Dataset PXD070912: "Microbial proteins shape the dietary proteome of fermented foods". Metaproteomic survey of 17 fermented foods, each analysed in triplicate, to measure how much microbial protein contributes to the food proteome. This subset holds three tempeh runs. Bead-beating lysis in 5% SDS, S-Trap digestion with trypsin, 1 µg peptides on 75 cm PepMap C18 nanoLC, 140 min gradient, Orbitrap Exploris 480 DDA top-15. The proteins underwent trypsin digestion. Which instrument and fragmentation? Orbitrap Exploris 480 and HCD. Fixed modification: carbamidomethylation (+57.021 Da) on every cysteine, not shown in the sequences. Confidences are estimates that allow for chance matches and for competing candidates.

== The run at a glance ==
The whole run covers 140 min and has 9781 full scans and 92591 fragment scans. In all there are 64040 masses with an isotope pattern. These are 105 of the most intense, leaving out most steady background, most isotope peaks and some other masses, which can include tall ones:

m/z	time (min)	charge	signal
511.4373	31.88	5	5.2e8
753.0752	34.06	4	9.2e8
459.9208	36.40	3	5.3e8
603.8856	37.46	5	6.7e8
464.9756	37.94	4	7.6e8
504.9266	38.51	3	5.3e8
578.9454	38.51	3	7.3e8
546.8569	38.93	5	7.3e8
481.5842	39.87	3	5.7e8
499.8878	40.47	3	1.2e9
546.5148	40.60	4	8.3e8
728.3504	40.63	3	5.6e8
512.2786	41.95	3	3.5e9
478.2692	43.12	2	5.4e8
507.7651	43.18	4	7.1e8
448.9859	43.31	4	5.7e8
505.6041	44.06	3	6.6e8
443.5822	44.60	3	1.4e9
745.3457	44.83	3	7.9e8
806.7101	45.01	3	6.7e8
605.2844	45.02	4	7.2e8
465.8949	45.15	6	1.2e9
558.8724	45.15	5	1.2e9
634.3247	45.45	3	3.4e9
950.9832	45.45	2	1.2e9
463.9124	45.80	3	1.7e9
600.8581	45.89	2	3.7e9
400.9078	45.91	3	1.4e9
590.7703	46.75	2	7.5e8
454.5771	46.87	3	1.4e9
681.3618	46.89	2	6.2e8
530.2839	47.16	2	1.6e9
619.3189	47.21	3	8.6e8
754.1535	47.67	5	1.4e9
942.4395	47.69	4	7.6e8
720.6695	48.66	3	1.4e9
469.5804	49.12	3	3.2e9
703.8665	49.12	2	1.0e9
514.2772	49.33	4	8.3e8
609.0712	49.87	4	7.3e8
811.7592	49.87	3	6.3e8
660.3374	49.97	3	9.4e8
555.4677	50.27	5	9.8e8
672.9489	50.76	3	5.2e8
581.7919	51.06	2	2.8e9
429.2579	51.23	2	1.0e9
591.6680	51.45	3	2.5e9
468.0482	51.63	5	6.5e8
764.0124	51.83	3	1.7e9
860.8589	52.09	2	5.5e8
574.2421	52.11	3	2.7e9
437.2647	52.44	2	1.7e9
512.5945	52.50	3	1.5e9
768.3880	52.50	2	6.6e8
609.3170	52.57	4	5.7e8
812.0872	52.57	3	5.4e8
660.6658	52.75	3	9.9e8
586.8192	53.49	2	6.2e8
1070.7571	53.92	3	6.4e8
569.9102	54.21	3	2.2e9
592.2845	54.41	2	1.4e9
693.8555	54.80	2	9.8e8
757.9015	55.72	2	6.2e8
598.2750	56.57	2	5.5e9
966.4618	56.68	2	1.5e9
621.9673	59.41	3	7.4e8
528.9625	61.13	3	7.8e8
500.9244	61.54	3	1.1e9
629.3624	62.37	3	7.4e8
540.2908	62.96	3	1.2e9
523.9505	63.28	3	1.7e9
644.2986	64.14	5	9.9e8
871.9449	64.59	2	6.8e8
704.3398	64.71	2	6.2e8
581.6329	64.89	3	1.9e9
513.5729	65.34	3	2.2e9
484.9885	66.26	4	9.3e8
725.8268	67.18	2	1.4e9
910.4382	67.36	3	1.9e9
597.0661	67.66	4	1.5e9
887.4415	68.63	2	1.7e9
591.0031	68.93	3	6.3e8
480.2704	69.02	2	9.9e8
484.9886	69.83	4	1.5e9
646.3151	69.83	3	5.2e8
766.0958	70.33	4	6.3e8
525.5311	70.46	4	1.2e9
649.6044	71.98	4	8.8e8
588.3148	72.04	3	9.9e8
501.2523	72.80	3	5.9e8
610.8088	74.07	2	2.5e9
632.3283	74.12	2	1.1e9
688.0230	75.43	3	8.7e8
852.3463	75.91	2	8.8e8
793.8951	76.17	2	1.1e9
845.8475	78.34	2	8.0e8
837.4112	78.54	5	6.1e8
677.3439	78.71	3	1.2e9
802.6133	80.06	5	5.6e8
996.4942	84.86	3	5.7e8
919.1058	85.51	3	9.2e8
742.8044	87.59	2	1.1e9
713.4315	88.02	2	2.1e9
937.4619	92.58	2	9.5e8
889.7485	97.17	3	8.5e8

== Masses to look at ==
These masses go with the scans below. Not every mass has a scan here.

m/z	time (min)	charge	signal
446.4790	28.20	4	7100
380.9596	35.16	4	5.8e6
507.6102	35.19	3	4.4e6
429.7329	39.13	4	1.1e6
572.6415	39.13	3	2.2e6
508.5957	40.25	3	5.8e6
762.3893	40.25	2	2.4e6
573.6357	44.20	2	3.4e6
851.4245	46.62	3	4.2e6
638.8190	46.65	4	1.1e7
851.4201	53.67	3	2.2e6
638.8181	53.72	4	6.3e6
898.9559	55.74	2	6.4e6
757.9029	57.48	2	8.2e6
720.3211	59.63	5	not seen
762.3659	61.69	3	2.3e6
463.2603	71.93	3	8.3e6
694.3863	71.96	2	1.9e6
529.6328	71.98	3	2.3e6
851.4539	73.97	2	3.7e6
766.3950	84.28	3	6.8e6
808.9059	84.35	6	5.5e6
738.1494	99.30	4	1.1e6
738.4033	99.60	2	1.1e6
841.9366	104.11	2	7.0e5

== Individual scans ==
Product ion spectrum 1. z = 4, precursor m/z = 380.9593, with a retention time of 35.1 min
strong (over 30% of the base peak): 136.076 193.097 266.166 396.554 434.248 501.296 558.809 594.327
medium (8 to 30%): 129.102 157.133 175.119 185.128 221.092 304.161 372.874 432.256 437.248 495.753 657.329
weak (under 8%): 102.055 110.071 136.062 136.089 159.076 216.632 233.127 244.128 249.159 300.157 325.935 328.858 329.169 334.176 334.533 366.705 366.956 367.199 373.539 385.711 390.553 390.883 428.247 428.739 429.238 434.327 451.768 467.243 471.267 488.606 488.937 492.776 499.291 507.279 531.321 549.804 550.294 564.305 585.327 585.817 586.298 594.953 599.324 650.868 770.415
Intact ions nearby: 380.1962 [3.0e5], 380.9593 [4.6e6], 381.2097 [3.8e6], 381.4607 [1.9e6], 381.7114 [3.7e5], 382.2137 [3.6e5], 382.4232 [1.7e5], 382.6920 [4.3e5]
Fragment matches:
immonium E	102.055
immonium Y	136.076
internal-LA-CO	157.133
y1	175.119
internal-LA	185.128
a2	193.097
y3++	216.632
b2	221.092
internal-DK	244.128
y4++	266.166
internal-LAD	300.157
y2	304.161
b3	334.176
y8+++	334.533
y12++++	366.705
y12++++ 13C	366.956
y9+++	372.874
y10+++	396.554
y7-H2O++	428.247
y7-NH3++	428.739
b8-H2O++	429.238
y3	432.256
y11+++	434.248
y7++	437.248
internal-DKAR	471.267
y12+++	488.606
y12+++ 13C	488.937
b9++	495.753
y8++	501.296
y4	531.321
y9-H2O++	549.804
y9-NH3++	550.294
y9++	558.809
y10-H2O++	585.327
y10-NH3++	585.817
y10++	594.327
y11++	650.868
Shortlist:
* GYLADKARDVKER (prob. 99%)

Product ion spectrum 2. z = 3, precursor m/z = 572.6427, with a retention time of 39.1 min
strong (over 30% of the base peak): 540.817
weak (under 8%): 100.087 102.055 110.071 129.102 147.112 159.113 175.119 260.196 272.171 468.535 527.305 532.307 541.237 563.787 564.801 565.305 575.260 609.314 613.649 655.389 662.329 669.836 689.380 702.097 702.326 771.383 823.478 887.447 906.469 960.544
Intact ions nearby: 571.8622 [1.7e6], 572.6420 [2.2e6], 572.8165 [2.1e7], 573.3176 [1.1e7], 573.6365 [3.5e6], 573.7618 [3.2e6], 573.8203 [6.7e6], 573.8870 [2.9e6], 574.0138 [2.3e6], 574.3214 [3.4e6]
Fragment matches:
immonium E	102.055
y1-H2O	129.102
y1	147.112
b5	575.260
b12-NH3++	662.329
y6	689.380
b7	771.383
Shortlist:
* MTARDPVQKELATQK (prob. 90%)

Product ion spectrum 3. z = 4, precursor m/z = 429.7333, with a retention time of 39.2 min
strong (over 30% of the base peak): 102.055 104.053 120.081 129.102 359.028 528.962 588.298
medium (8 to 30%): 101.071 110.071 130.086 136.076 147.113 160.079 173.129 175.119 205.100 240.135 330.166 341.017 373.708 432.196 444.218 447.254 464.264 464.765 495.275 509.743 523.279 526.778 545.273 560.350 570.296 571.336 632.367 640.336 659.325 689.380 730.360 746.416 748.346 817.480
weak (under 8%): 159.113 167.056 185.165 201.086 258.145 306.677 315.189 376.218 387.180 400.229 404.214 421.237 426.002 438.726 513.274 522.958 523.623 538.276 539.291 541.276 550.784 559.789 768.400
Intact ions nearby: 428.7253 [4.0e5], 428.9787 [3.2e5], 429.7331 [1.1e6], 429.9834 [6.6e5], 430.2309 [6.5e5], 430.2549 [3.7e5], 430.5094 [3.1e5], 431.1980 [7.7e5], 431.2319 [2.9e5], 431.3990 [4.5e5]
Fragment matches:
immonium Q	101.071
immonium E	102.055
immonium M	104.053
y1-H2O	129.102
y1-NH3	130.086
y1	147.113
a2	205.100
y2-NH3	258.145
y3	376.218
internal-TARD	444.218
y4	447.254
y8-H2O++	464.264
y8-NH3++	464.765
y13+++	495.275
y14+++	528.962
y5	560.350
y10++	571.336
y6	689.380
y7	817.480
Shortlist:
* MTARDPVQKELATQK (prob. 99%)

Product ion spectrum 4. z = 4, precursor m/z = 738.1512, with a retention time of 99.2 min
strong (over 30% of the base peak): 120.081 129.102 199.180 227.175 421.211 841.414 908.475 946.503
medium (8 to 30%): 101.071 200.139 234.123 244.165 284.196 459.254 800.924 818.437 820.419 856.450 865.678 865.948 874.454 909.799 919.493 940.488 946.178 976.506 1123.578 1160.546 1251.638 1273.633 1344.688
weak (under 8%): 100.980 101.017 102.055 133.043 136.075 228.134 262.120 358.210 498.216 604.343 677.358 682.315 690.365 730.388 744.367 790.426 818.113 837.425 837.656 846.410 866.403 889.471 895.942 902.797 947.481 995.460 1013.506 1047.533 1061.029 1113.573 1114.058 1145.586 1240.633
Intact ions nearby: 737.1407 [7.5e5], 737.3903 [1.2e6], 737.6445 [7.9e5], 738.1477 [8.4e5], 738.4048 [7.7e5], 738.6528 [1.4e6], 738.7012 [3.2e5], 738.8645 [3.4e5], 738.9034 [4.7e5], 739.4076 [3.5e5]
Fragment matches:
immonium Q	101.071
immonium E	102.055
immonium F	120.081
y1-H2O	129.102
a2	199.180
internal-AK	200.139
b2	227.175
y2	244.165
b3	284.196
y3	358.210
y5	604.343
y12++	690.365
y21+++	818.113
y7	820.419
y22+++	856.450
y23+++	889.471
b24+++	902.797
y24+++	908.475
y8	919.493
y25+++	946.178
y9	976.506
y19++	1113.573
y10	1123.578
y11	1251.638
b24-H2O++	1344.688
Shortlist:
* IIGVDLLTNRFEQAKQFGVTDFVNPK (prob. 99%)

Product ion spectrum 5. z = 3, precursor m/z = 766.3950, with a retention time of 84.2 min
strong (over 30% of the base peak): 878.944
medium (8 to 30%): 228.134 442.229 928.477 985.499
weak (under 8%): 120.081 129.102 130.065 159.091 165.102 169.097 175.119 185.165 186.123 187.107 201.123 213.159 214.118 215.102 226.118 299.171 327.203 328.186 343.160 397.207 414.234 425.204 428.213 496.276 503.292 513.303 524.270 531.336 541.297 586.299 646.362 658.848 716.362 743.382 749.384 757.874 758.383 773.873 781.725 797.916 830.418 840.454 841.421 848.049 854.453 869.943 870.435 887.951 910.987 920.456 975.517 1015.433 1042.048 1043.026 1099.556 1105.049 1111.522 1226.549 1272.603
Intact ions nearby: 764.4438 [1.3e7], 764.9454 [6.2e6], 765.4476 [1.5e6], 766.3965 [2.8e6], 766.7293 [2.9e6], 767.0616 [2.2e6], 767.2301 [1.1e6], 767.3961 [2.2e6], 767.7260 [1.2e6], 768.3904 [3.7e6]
Fragment matches:
y1	175.119
internal-NV-CO	186.123
a2	187.107
internal-NV	214.118
b2	215.102
internal-LN	228.134
internal-LNV	327.203
b3	328.186
internal-DLN	343.160
a4	414.234
b4-NH3	425.204
b4	442.229
a5	513.303
b5-NH3	524.270
y4	531.336
b5	541.297
y5	646.362
y11++	658.848
y12++	716.362
y6-H2O	743.382
y13++	773.873
y14++	830.418
y15-H2O++	869.943
y15-NH3++	870.435
y15++	878.944
y16++	928.477
y8	975.517
y17++	985.499
y18++	1042.048
y19++	1099.556
Shortlist:
* VDLNVPLDDNLNITDDTRVR (prob. 99%)

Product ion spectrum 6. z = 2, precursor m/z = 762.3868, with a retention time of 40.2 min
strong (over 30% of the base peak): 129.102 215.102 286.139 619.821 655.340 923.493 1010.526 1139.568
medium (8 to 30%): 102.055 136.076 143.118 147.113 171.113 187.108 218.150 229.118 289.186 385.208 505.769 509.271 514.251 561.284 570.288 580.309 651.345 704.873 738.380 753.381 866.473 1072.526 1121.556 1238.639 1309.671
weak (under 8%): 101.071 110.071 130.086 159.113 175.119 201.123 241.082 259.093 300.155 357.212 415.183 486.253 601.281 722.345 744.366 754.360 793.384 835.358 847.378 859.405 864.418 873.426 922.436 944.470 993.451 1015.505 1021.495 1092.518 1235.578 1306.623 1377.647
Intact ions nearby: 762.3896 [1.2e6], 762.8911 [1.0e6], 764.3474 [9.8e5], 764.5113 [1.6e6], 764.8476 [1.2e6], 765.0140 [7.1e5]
Fragment matches:
immonium E	102.055
y1-H2O	129.102
y1-NH3	130.086
immonium Y	136.076
internal-VA-CO	143.118
y1	147.113
internal-VA	171.113
a2	187.108
y2-NH3	201.123
b2	215.102
y2	218.150
internal-VE	229.118
b3	286.139
y3	289.186
internal-AVE	300.155
a4	357.212
b4	385.208
a5	486.253
y11++	505.769
y5	509.271
b5	514.251
y12-H2O++	561.284
y12++	570.288
y6	580.309
b6	601.281
y13++	619.821
y7	651.345
y14++	655.340
y15++	704.873
y8	738.380
prec-H2O++	753.381
y9	866.473
b9	873.426
y10	923.493
b10	944.470
y11	1010.526
b11	1015.505
b12	1072.526
y12-H2O	1121.556
y12	1139.568
b13	1235.578
y13	1238.639
b14	1306.623
y14	1309.671
Shortlist:
* DVAVESGKSAAGYAAK (prob. 99%)

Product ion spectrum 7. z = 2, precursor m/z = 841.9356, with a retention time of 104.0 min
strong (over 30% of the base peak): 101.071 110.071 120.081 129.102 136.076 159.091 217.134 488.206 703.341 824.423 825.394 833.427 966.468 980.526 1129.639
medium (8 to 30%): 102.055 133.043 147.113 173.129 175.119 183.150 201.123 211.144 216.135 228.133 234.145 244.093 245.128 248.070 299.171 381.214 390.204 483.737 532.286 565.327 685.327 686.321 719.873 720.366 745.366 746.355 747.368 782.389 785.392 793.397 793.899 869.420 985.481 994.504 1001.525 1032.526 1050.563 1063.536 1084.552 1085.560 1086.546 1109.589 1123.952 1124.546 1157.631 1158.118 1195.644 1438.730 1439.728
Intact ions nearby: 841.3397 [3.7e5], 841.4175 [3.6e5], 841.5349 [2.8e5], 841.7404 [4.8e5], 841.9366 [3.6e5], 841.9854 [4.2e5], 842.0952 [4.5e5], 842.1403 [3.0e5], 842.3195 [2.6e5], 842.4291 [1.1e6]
Fragment matches:
immonium Q	101.071
immonium E	102.055
immonium F	120.081
y1-H2O	129.102
y1	147.113
y2-H2O	216.135
a2	217.134
y2	234.145
internal-GGE	244.093
b2	245.128
y3	381.214
b5	488.206
b7-H2O	685.327
b7-NH3	686.321
b7	703.341
y13++	719.873
b8-H2O	782.389
y14++	793.397
y14++ 13C	793.899
prec-NH3++	833.427
y8	980.526
y10	1195.644
y13	1438.730
y13 13C	1439.728
Shortlist:
* PFGGESKPQFNIFSK (prob. 99%)

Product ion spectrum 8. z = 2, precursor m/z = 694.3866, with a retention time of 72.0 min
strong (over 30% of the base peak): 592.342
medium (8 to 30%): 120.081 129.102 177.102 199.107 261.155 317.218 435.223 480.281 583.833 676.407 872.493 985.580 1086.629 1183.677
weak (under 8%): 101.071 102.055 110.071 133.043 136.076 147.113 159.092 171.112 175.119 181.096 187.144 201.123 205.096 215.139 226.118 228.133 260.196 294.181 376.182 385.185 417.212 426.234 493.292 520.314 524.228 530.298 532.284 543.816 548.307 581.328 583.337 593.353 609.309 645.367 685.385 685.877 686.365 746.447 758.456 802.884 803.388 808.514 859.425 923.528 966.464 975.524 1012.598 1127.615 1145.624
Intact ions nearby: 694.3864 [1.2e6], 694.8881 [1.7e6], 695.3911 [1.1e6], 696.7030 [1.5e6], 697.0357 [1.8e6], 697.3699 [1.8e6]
Fragment matches:
immonium F	120.081
y1-H2O	129.102
y1	147.113
internal-PT-CO	171.112
a2	177.102
internal-PT-H2O	181.096
internal-TI-CO	187.144
internal-PT	199.107
b2	205.096
internal-TI	215.139
internal-IN	228.133
y3	261.155
y4	376.182
b4-H2O	385.185
internal-PTIN	426.234
y9++	493.292
y5	532.284
y10++	543.816
y11-H2O++	583.337
y11-NH3++	583.833
y11++	592.342
y6	645.367
prec-H2O++	685.385
prec-NH3++	685.877
y7	758.456
y8	872.493
y9	985.580
b9	1012.598
y10	1086.629
b10	1127.615
y11	1183.677
Shortlist:
* GFPTINILRN[+0.9840]GGK (prob. 99%)

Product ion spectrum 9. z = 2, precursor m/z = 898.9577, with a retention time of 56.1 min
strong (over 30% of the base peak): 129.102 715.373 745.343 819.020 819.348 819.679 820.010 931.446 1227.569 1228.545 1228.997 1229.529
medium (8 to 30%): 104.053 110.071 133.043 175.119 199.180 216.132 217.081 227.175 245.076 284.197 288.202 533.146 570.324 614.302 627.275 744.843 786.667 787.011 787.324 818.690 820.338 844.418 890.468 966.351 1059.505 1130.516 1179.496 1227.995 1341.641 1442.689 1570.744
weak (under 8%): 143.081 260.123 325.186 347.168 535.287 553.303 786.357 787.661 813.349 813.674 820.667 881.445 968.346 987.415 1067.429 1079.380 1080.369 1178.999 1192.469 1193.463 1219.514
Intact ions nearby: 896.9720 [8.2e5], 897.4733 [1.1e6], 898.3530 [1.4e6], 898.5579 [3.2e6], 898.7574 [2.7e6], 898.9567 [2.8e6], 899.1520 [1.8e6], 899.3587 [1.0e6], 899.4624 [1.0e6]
Fragment matches:
a2	199.180
b2	227.175
b3	284.197
y3	347.168
b6-NH3	553.303
b6	570.324
y12++	614.302
y7	715.373
y8	844.418
y9	931.446
y10	1059.505
y13	1341.641
y14	1442.689
y16	1570.744
Shortlist:
* IIGATNPAQSEPGTIRGD (prob. 99%)

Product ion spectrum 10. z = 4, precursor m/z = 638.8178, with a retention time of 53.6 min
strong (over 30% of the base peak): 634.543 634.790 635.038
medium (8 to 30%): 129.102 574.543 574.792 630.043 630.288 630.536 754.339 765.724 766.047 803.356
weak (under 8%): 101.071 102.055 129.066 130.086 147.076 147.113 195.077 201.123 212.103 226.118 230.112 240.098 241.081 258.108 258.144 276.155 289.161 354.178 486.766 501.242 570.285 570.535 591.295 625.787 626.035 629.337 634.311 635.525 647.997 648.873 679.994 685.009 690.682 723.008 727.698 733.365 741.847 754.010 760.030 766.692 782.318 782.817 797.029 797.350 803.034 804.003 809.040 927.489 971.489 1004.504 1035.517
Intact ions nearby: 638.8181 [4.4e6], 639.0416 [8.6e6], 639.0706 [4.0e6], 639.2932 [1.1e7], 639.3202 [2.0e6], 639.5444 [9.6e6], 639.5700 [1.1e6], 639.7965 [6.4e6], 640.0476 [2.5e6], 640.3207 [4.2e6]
Fragment matches:
immonium Q	101.071
a1	102.055
a2	230.112
b2-H2O	240.098
b2-NH3	241.081
b2	258.108
y2	289.161
y4	501.242
y19++++	574.543
y19++++ 13C	574.792
y5	629.337
prec-H2O++++	634.311
y16+++	647.997
y11++	648.873
y17+++	690.682
y18+++	733.365
y19+++	765.724
y8	927.489
y16++	971.489
y17++	1035.517
Shortlist:
* EQPQQN[+0.9840]ECQIQKLNALKPDNR (prob. 65%)
* EQPQQNECQ[+0.9840]IQKLNALKPDNR (prob. 15%)

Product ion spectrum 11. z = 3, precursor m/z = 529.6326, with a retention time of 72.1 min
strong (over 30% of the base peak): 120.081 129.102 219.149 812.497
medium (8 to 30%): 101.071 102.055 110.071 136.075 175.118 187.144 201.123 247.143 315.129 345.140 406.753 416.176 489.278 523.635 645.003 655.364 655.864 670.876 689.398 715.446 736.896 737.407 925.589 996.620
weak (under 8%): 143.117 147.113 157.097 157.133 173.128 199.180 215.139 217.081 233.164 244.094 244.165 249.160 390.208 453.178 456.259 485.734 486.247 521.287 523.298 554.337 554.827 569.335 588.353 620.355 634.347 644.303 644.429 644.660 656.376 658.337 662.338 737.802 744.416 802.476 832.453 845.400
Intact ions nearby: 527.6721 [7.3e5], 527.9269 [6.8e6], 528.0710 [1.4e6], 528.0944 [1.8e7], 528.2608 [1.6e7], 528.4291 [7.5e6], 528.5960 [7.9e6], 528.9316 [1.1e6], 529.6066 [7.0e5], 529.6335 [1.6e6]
Fragment matches:
immonium Q	101.071
immonium F	120.081
y1	175.118
internal-TD	217.081
a2	219.149
internal-DQ	244.094
b2	247.143
internal-DQA	315.129
internal-TDQ	345.140
y7++	406.753
internal-TDQA	416.176
prec-H2O+++	523.635
y11++	620.355
b6-H2O	644.303
y12++	670.876
y6	715.446
y13++	744.416
y7	812.497
y8	925.589
y9	996.620
Shortlist:
* VFTDQALPADLIKR (prob. 99%)

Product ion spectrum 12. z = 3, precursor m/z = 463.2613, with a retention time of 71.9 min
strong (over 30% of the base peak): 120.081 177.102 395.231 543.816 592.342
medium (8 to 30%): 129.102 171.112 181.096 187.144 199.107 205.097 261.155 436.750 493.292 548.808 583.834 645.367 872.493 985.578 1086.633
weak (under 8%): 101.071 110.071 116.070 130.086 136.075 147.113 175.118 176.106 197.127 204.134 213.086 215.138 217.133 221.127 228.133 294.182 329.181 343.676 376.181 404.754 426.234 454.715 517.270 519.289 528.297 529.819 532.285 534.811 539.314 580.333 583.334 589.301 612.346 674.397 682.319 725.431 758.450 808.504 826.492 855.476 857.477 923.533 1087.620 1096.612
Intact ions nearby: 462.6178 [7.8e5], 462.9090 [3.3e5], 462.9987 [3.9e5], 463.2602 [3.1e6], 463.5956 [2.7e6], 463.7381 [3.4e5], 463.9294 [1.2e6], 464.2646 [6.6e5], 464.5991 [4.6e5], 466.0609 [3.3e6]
Same neutral mass as scan 8, at another charge and at about the same time. The peaks in common include scan 8's y6, y7, y8, y9, y9++, y10, y10++ and y11++.
Fragment matches:
immonium F	120.081
y1-H2O	129.102
y1-NH3	130.086
y1	147.113
internal-PT-CO	171.112
a2	177.102
internal-PT-H2O	181.096
internal-TI-CO	187.144
internal-TI-H2O	197.127
internal-PT	199.107
y2	204.134
b2	205.097
internal-TI	215.138
internal-IN	228.133
y3	261.155
internal-TIN	329.181
y4	376.181
y11+++	395.231
internal-PTIN	426.234
y8++	436.750
y9++	493.292
y5	532.285
y10-H2O++	534.811
internal-PTINI	539.314
y10++	543.816
y11-H2O++	583.334
y11-NH3++	583.834
y11++	592.342
y6	645.367
y7	758.450
y8	872.493
y9	985.578
y10	1086.633
Shortlist:
* GFPTINILRN[+0.9840]GGK (prob. 99%)

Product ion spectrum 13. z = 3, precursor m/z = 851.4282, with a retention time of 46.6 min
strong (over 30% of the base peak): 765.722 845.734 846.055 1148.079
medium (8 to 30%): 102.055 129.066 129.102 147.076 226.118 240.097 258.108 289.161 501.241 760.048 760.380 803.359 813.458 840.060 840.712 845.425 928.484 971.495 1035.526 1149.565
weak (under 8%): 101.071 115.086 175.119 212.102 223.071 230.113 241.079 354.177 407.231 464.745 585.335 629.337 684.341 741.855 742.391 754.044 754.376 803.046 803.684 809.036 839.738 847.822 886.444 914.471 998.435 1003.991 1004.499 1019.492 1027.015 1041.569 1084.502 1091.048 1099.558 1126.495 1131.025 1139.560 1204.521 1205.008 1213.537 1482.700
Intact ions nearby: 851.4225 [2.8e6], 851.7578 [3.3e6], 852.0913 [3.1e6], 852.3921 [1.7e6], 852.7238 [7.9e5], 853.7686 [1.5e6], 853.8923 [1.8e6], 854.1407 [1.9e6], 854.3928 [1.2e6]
Fragment matches:
immonium Q	101.071
a1	102.055
y1	175.119
internal-QP	226.118
a2	230.113
b2-H2O	240.097
b2-NH3	241.079
b2	258.108
y2	289.161
internal-QPQ	354.177
y7++	407.231
y8++	464.745
y4	501.241
y10++	585.335
y5	629.337
y19+++	765.722
y7	813.458
prec-H2O+++	845.425
y15++	914.471
y8	928.484
y16++	971.495
y17-NH3++	1027.015
y17++	1035.526
y9	1041.569
y18-NH3++	1091.048
y18++	1099.558
y19-NH3++	1139.560
y19++	1148.079
Shortlist:
* EQPQQNECQIQKLN[+0.9840]ALKPDNR (prob. 90%)

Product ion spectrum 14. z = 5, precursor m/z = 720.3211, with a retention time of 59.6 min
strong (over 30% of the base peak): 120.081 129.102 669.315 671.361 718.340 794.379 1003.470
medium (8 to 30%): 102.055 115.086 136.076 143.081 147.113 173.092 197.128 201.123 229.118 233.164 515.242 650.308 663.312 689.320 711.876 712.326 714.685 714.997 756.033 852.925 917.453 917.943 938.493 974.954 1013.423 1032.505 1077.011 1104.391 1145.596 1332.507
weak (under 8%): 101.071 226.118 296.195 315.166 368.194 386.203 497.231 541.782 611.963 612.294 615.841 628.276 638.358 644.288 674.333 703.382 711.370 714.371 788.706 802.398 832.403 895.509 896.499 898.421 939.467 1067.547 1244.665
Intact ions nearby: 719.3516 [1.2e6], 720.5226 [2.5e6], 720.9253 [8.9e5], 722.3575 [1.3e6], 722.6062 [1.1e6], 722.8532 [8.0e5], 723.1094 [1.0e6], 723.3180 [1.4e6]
Fragment matches:
immonium E	102.055
a2	115.086
immonium F	120.081
y1-H2O	129.102
b2	143.081
y1	147.113
internal-AT	173.092
y2-NH3	201.123
internal-DL	229.118
b4	315.166
y10+++	368.194
b5	386.203
b6-H2O	497.231
b6	515.242
y16+++	611.963
y16+++ 13C	612.294
y11++	615.841
b7	644.288
y17+++	650.308
y18+++	669.315
y6	703.382
y19+++	718.340
y20+++	756.033
y21+++	794.379
y14++	802.398
y7	832.403
y15++	852.925
y16++	917.453
y17++	974.954
y18++	1003.470
y19++	1077.011
b11	1104.391
b13	1332.507
Shortlist:
* AAATAEEDDDDLDLFGDETEEDKKAAEEREAAK (prob. 99%)

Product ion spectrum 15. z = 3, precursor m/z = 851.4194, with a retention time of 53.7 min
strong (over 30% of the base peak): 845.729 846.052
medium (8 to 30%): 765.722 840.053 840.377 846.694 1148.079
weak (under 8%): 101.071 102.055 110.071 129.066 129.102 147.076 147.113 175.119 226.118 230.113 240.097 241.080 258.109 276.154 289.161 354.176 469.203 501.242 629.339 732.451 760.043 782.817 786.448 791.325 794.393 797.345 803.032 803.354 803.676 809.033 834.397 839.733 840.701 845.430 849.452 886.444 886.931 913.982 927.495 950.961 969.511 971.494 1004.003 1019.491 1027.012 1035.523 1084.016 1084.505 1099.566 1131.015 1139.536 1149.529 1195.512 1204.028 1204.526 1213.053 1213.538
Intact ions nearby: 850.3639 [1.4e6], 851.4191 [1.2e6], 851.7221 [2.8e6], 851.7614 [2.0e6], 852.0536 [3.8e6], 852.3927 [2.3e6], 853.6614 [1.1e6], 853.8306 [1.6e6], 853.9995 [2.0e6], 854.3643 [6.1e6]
Same precursor as scan 13, but 7 min later. A modification may sit on another residue here, which would move the fragments between the two sites. Shared peaks include scan 13's y2, y4, y5, y16++, y17++, y18++, y19++ and y19+++.
Fragment matches:
immonium Q	101.071
a1	102.055
y1	175.119
a2	230.113
b2-H2O	240.097
b2-NH3	241.080
b2	258.109
y2	289.161
y4	501.242
y5	629.339
y19+++	765.722
y14++	849.452
y15++	913.982
y8	927.495
y16++	971.494
y17-NH3++	1027.012
y17++	1035.523
y18++	1099.566
y19++	1148.079
Shortlist:
* EQPQQN[+0.9840]ECQIQKLNALKPDNR (prob. 95%)

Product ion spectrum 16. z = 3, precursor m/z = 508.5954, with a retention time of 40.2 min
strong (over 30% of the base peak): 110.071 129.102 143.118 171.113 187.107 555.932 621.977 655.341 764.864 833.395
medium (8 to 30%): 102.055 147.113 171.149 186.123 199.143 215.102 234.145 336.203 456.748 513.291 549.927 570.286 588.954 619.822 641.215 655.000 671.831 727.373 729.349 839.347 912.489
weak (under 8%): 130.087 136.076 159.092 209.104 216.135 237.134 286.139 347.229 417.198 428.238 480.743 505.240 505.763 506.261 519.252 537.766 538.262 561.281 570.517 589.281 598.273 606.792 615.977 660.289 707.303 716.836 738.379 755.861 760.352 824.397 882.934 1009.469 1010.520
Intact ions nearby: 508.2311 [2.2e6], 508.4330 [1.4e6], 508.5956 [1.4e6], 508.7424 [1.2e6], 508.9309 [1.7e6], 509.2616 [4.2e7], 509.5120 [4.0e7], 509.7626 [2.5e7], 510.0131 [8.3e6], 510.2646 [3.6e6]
The same neutral mass as scan 6, in a different charge state and at about the same time. Shared peaks include that scan's b3, y1, y8, y11, y11++, y12++, y13++ and y14++.
Fragment matches:
immonium E	102.055
y1-H2O	129.102
y1-NH3	130.087
immonium Y	136.076
y1	147.113
a2	187.107
b2	215.102
b3	286.139
y11++	505.763
y11++ 13C	506.261
y12-H2O++	561.281
y12++	570.286
y13++	619.822
y14++	655.341
y8	738.379
y11	1010.520
Shortlist:
* DVAVESGKSAAGYAAK (prob. 90%)

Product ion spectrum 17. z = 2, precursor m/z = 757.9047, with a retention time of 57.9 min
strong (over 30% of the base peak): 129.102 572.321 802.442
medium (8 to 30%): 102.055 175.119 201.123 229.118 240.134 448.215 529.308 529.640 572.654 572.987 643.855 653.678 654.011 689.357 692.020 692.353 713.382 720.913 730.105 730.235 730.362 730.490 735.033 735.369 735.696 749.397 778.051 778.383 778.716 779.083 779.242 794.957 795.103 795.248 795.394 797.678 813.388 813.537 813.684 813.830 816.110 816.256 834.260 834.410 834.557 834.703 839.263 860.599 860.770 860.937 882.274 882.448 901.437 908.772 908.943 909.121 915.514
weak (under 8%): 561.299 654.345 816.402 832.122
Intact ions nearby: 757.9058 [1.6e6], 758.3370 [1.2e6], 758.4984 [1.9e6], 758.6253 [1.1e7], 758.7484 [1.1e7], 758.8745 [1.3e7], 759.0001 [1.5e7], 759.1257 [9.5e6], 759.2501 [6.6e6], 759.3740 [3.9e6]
Fragment matches:
immonium E	102.055
y1	175.119
a2	201.123
b2	229.118
y4	448.215
y5	561.299
y11++	643.855
y6	689.357
b6	713.382
prec-NH3++	749.397
y7	802.442
Shortlist:
* VEENKILQISGER (prob. 90%)

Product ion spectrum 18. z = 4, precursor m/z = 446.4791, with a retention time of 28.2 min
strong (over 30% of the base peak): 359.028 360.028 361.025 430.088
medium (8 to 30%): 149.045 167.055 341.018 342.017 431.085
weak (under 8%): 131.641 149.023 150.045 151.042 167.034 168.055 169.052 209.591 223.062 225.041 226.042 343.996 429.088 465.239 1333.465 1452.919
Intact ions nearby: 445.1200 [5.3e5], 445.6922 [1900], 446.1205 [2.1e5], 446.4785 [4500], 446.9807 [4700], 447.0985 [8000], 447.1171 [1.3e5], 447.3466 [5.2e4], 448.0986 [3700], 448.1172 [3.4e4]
Fragment matches: nothing assigned
Shortlist: no peptide assigned

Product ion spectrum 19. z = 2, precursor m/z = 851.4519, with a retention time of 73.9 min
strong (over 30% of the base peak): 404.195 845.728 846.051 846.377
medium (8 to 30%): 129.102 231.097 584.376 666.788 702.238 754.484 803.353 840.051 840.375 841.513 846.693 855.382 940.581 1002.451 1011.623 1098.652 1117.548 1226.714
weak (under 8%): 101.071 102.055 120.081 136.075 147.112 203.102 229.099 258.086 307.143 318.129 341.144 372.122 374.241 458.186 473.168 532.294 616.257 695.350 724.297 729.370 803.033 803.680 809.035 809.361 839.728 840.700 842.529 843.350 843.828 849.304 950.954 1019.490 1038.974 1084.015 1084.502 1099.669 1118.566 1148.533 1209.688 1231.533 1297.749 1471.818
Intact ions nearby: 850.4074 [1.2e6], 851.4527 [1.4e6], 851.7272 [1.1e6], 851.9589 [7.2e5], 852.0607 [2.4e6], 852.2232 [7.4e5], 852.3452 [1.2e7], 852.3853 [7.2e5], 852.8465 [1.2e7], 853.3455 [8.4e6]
Fragment matches:
immonium Q	101.071
immonium E	102.055
y1-H2O	129.102
y1	147.112
a2	203.102
b2	231.097
b3	318.129
y3	374.241
b5-H2O	458.186
y5	584.376
y7	754.484
y8	841.513
y9	940.581
y10	1011.623
y11	1098.652
y12-NH3	1209.688
y12	1226.714
y13	1297.749
y15	1471.818
Shortlist:
* TESSAQSAVSGLPINLK (prob. 99%)

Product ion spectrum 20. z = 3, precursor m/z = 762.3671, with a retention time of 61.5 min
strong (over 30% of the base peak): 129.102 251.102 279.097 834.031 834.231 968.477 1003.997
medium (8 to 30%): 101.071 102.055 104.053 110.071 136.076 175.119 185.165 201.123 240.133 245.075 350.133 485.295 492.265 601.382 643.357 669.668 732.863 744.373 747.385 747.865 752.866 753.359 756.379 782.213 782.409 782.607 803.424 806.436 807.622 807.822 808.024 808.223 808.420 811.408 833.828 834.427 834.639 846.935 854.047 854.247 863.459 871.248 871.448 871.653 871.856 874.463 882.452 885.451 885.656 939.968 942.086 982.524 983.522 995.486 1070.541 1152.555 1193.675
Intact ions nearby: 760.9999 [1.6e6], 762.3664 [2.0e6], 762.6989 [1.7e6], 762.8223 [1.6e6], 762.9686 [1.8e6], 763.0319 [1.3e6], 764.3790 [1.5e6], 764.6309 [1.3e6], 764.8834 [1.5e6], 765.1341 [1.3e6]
Fragment matches:
immonium Q	101.071
immonium Y	136.076
y1	175.119
a2	251.102
b2	279.097
b3	350.133
y5	601.382
y19+++	669.668
y13++	747.385
y7	803.424
y14++	811.408
y15++	846.935
y8	874.463
y16++	882.452
y17++	939.968
y18++	968.477
y19-NH3++	995.486
y19++	1003.997
y10	1152.555
Shortlist:
* DYAGDAAQNVKDYASDAVQKR (prob. 99%)

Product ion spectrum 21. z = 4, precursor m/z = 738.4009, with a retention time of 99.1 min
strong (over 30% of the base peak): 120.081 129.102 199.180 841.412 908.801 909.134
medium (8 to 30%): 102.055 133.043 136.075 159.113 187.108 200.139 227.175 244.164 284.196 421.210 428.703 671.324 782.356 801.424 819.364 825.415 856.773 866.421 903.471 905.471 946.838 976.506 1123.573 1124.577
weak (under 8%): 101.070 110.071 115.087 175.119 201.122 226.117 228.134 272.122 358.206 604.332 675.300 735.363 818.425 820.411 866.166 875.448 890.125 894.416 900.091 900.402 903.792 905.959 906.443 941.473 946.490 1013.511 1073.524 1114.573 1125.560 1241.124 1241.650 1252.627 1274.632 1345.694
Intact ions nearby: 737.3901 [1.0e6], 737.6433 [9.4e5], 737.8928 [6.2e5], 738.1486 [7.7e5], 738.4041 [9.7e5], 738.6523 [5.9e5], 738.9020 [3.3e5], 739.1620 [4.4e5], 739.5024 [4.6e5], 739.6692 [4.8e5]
Fragment matches:
immonium Q	101.070
immonium E	102.055
immonium F	120.081
y1-H2O	129.102
a2	199.180
b2	227.175
y2	244.164
internal-GVD	272.122
b3	284.196
y3	358.206
y7	820.411
y9	976.506
y10	1123.573
y10 13C	1124.577
Shortlist:
* IIGVDLLTNRFEQAKQFGVTDFVNPK at M+1 (prob. 80%)
* IIGVDLLTNRFEQAKQ[+0.9840]FGVTDFVNPK (prob. 5%)

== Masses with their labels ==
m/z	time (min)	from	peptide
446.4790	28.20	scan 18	unlabelled
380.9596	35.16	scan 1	GYLADKARDVKER
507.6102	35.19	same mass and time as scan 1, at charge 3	GYLADKARDVKER
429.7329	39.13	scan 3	MTARDPVQKELATQK
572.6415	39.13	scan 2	MTARDPVQKELATQK
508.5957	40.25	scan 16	DVAVESGKSAAGYAAK
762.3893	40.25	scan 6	DVAVESGKSAAGYAAK
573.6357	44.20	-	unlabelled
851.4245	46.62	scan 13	EQPQQNECQIQKLN[+0.9840]ALKPDNR
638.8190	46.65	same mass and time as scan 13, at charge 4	EQPQQNECQIQKLN[+0.9840]ALKPDNR
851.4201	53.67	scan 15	EQPQQN[+0.9840]ECQIQKLNALKPDNR
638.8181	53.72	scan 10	EQPQQN[+0.9840]ECQIQKLNALKPDNR (uncertain)
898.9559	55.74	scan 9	IIGATNPAQSEPGTIRGD
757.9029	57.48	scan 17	VEENKILQISGER
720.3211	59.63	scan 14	AAATAEEDDDDLDLFGDETEEDKKAAEEREAAK
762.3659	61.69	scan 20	DYAGDAAQNVKDYASDAVQKR
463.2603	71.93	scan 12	GFPTINILRN[+0.9840]GGK
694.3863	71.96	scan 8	GFPTINILRN[+0.9840]GGK
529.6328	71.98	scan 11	VFTDQALPADLIKR
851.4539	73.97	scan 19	TESSAQSAVSGLPINLK
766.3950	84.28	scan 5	VDLNVPLDDNLNITDDTRVR
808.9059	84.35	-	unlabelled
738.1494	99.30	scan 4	IIGVDLLTNRFEQAKQFGVTDFVNPK
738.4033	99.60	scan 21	IIGVDLLTNRFEQAKQFGVTDFVNPK at M+1 (uncertain)
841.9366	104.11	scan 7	PFGGESKPQFNIFSK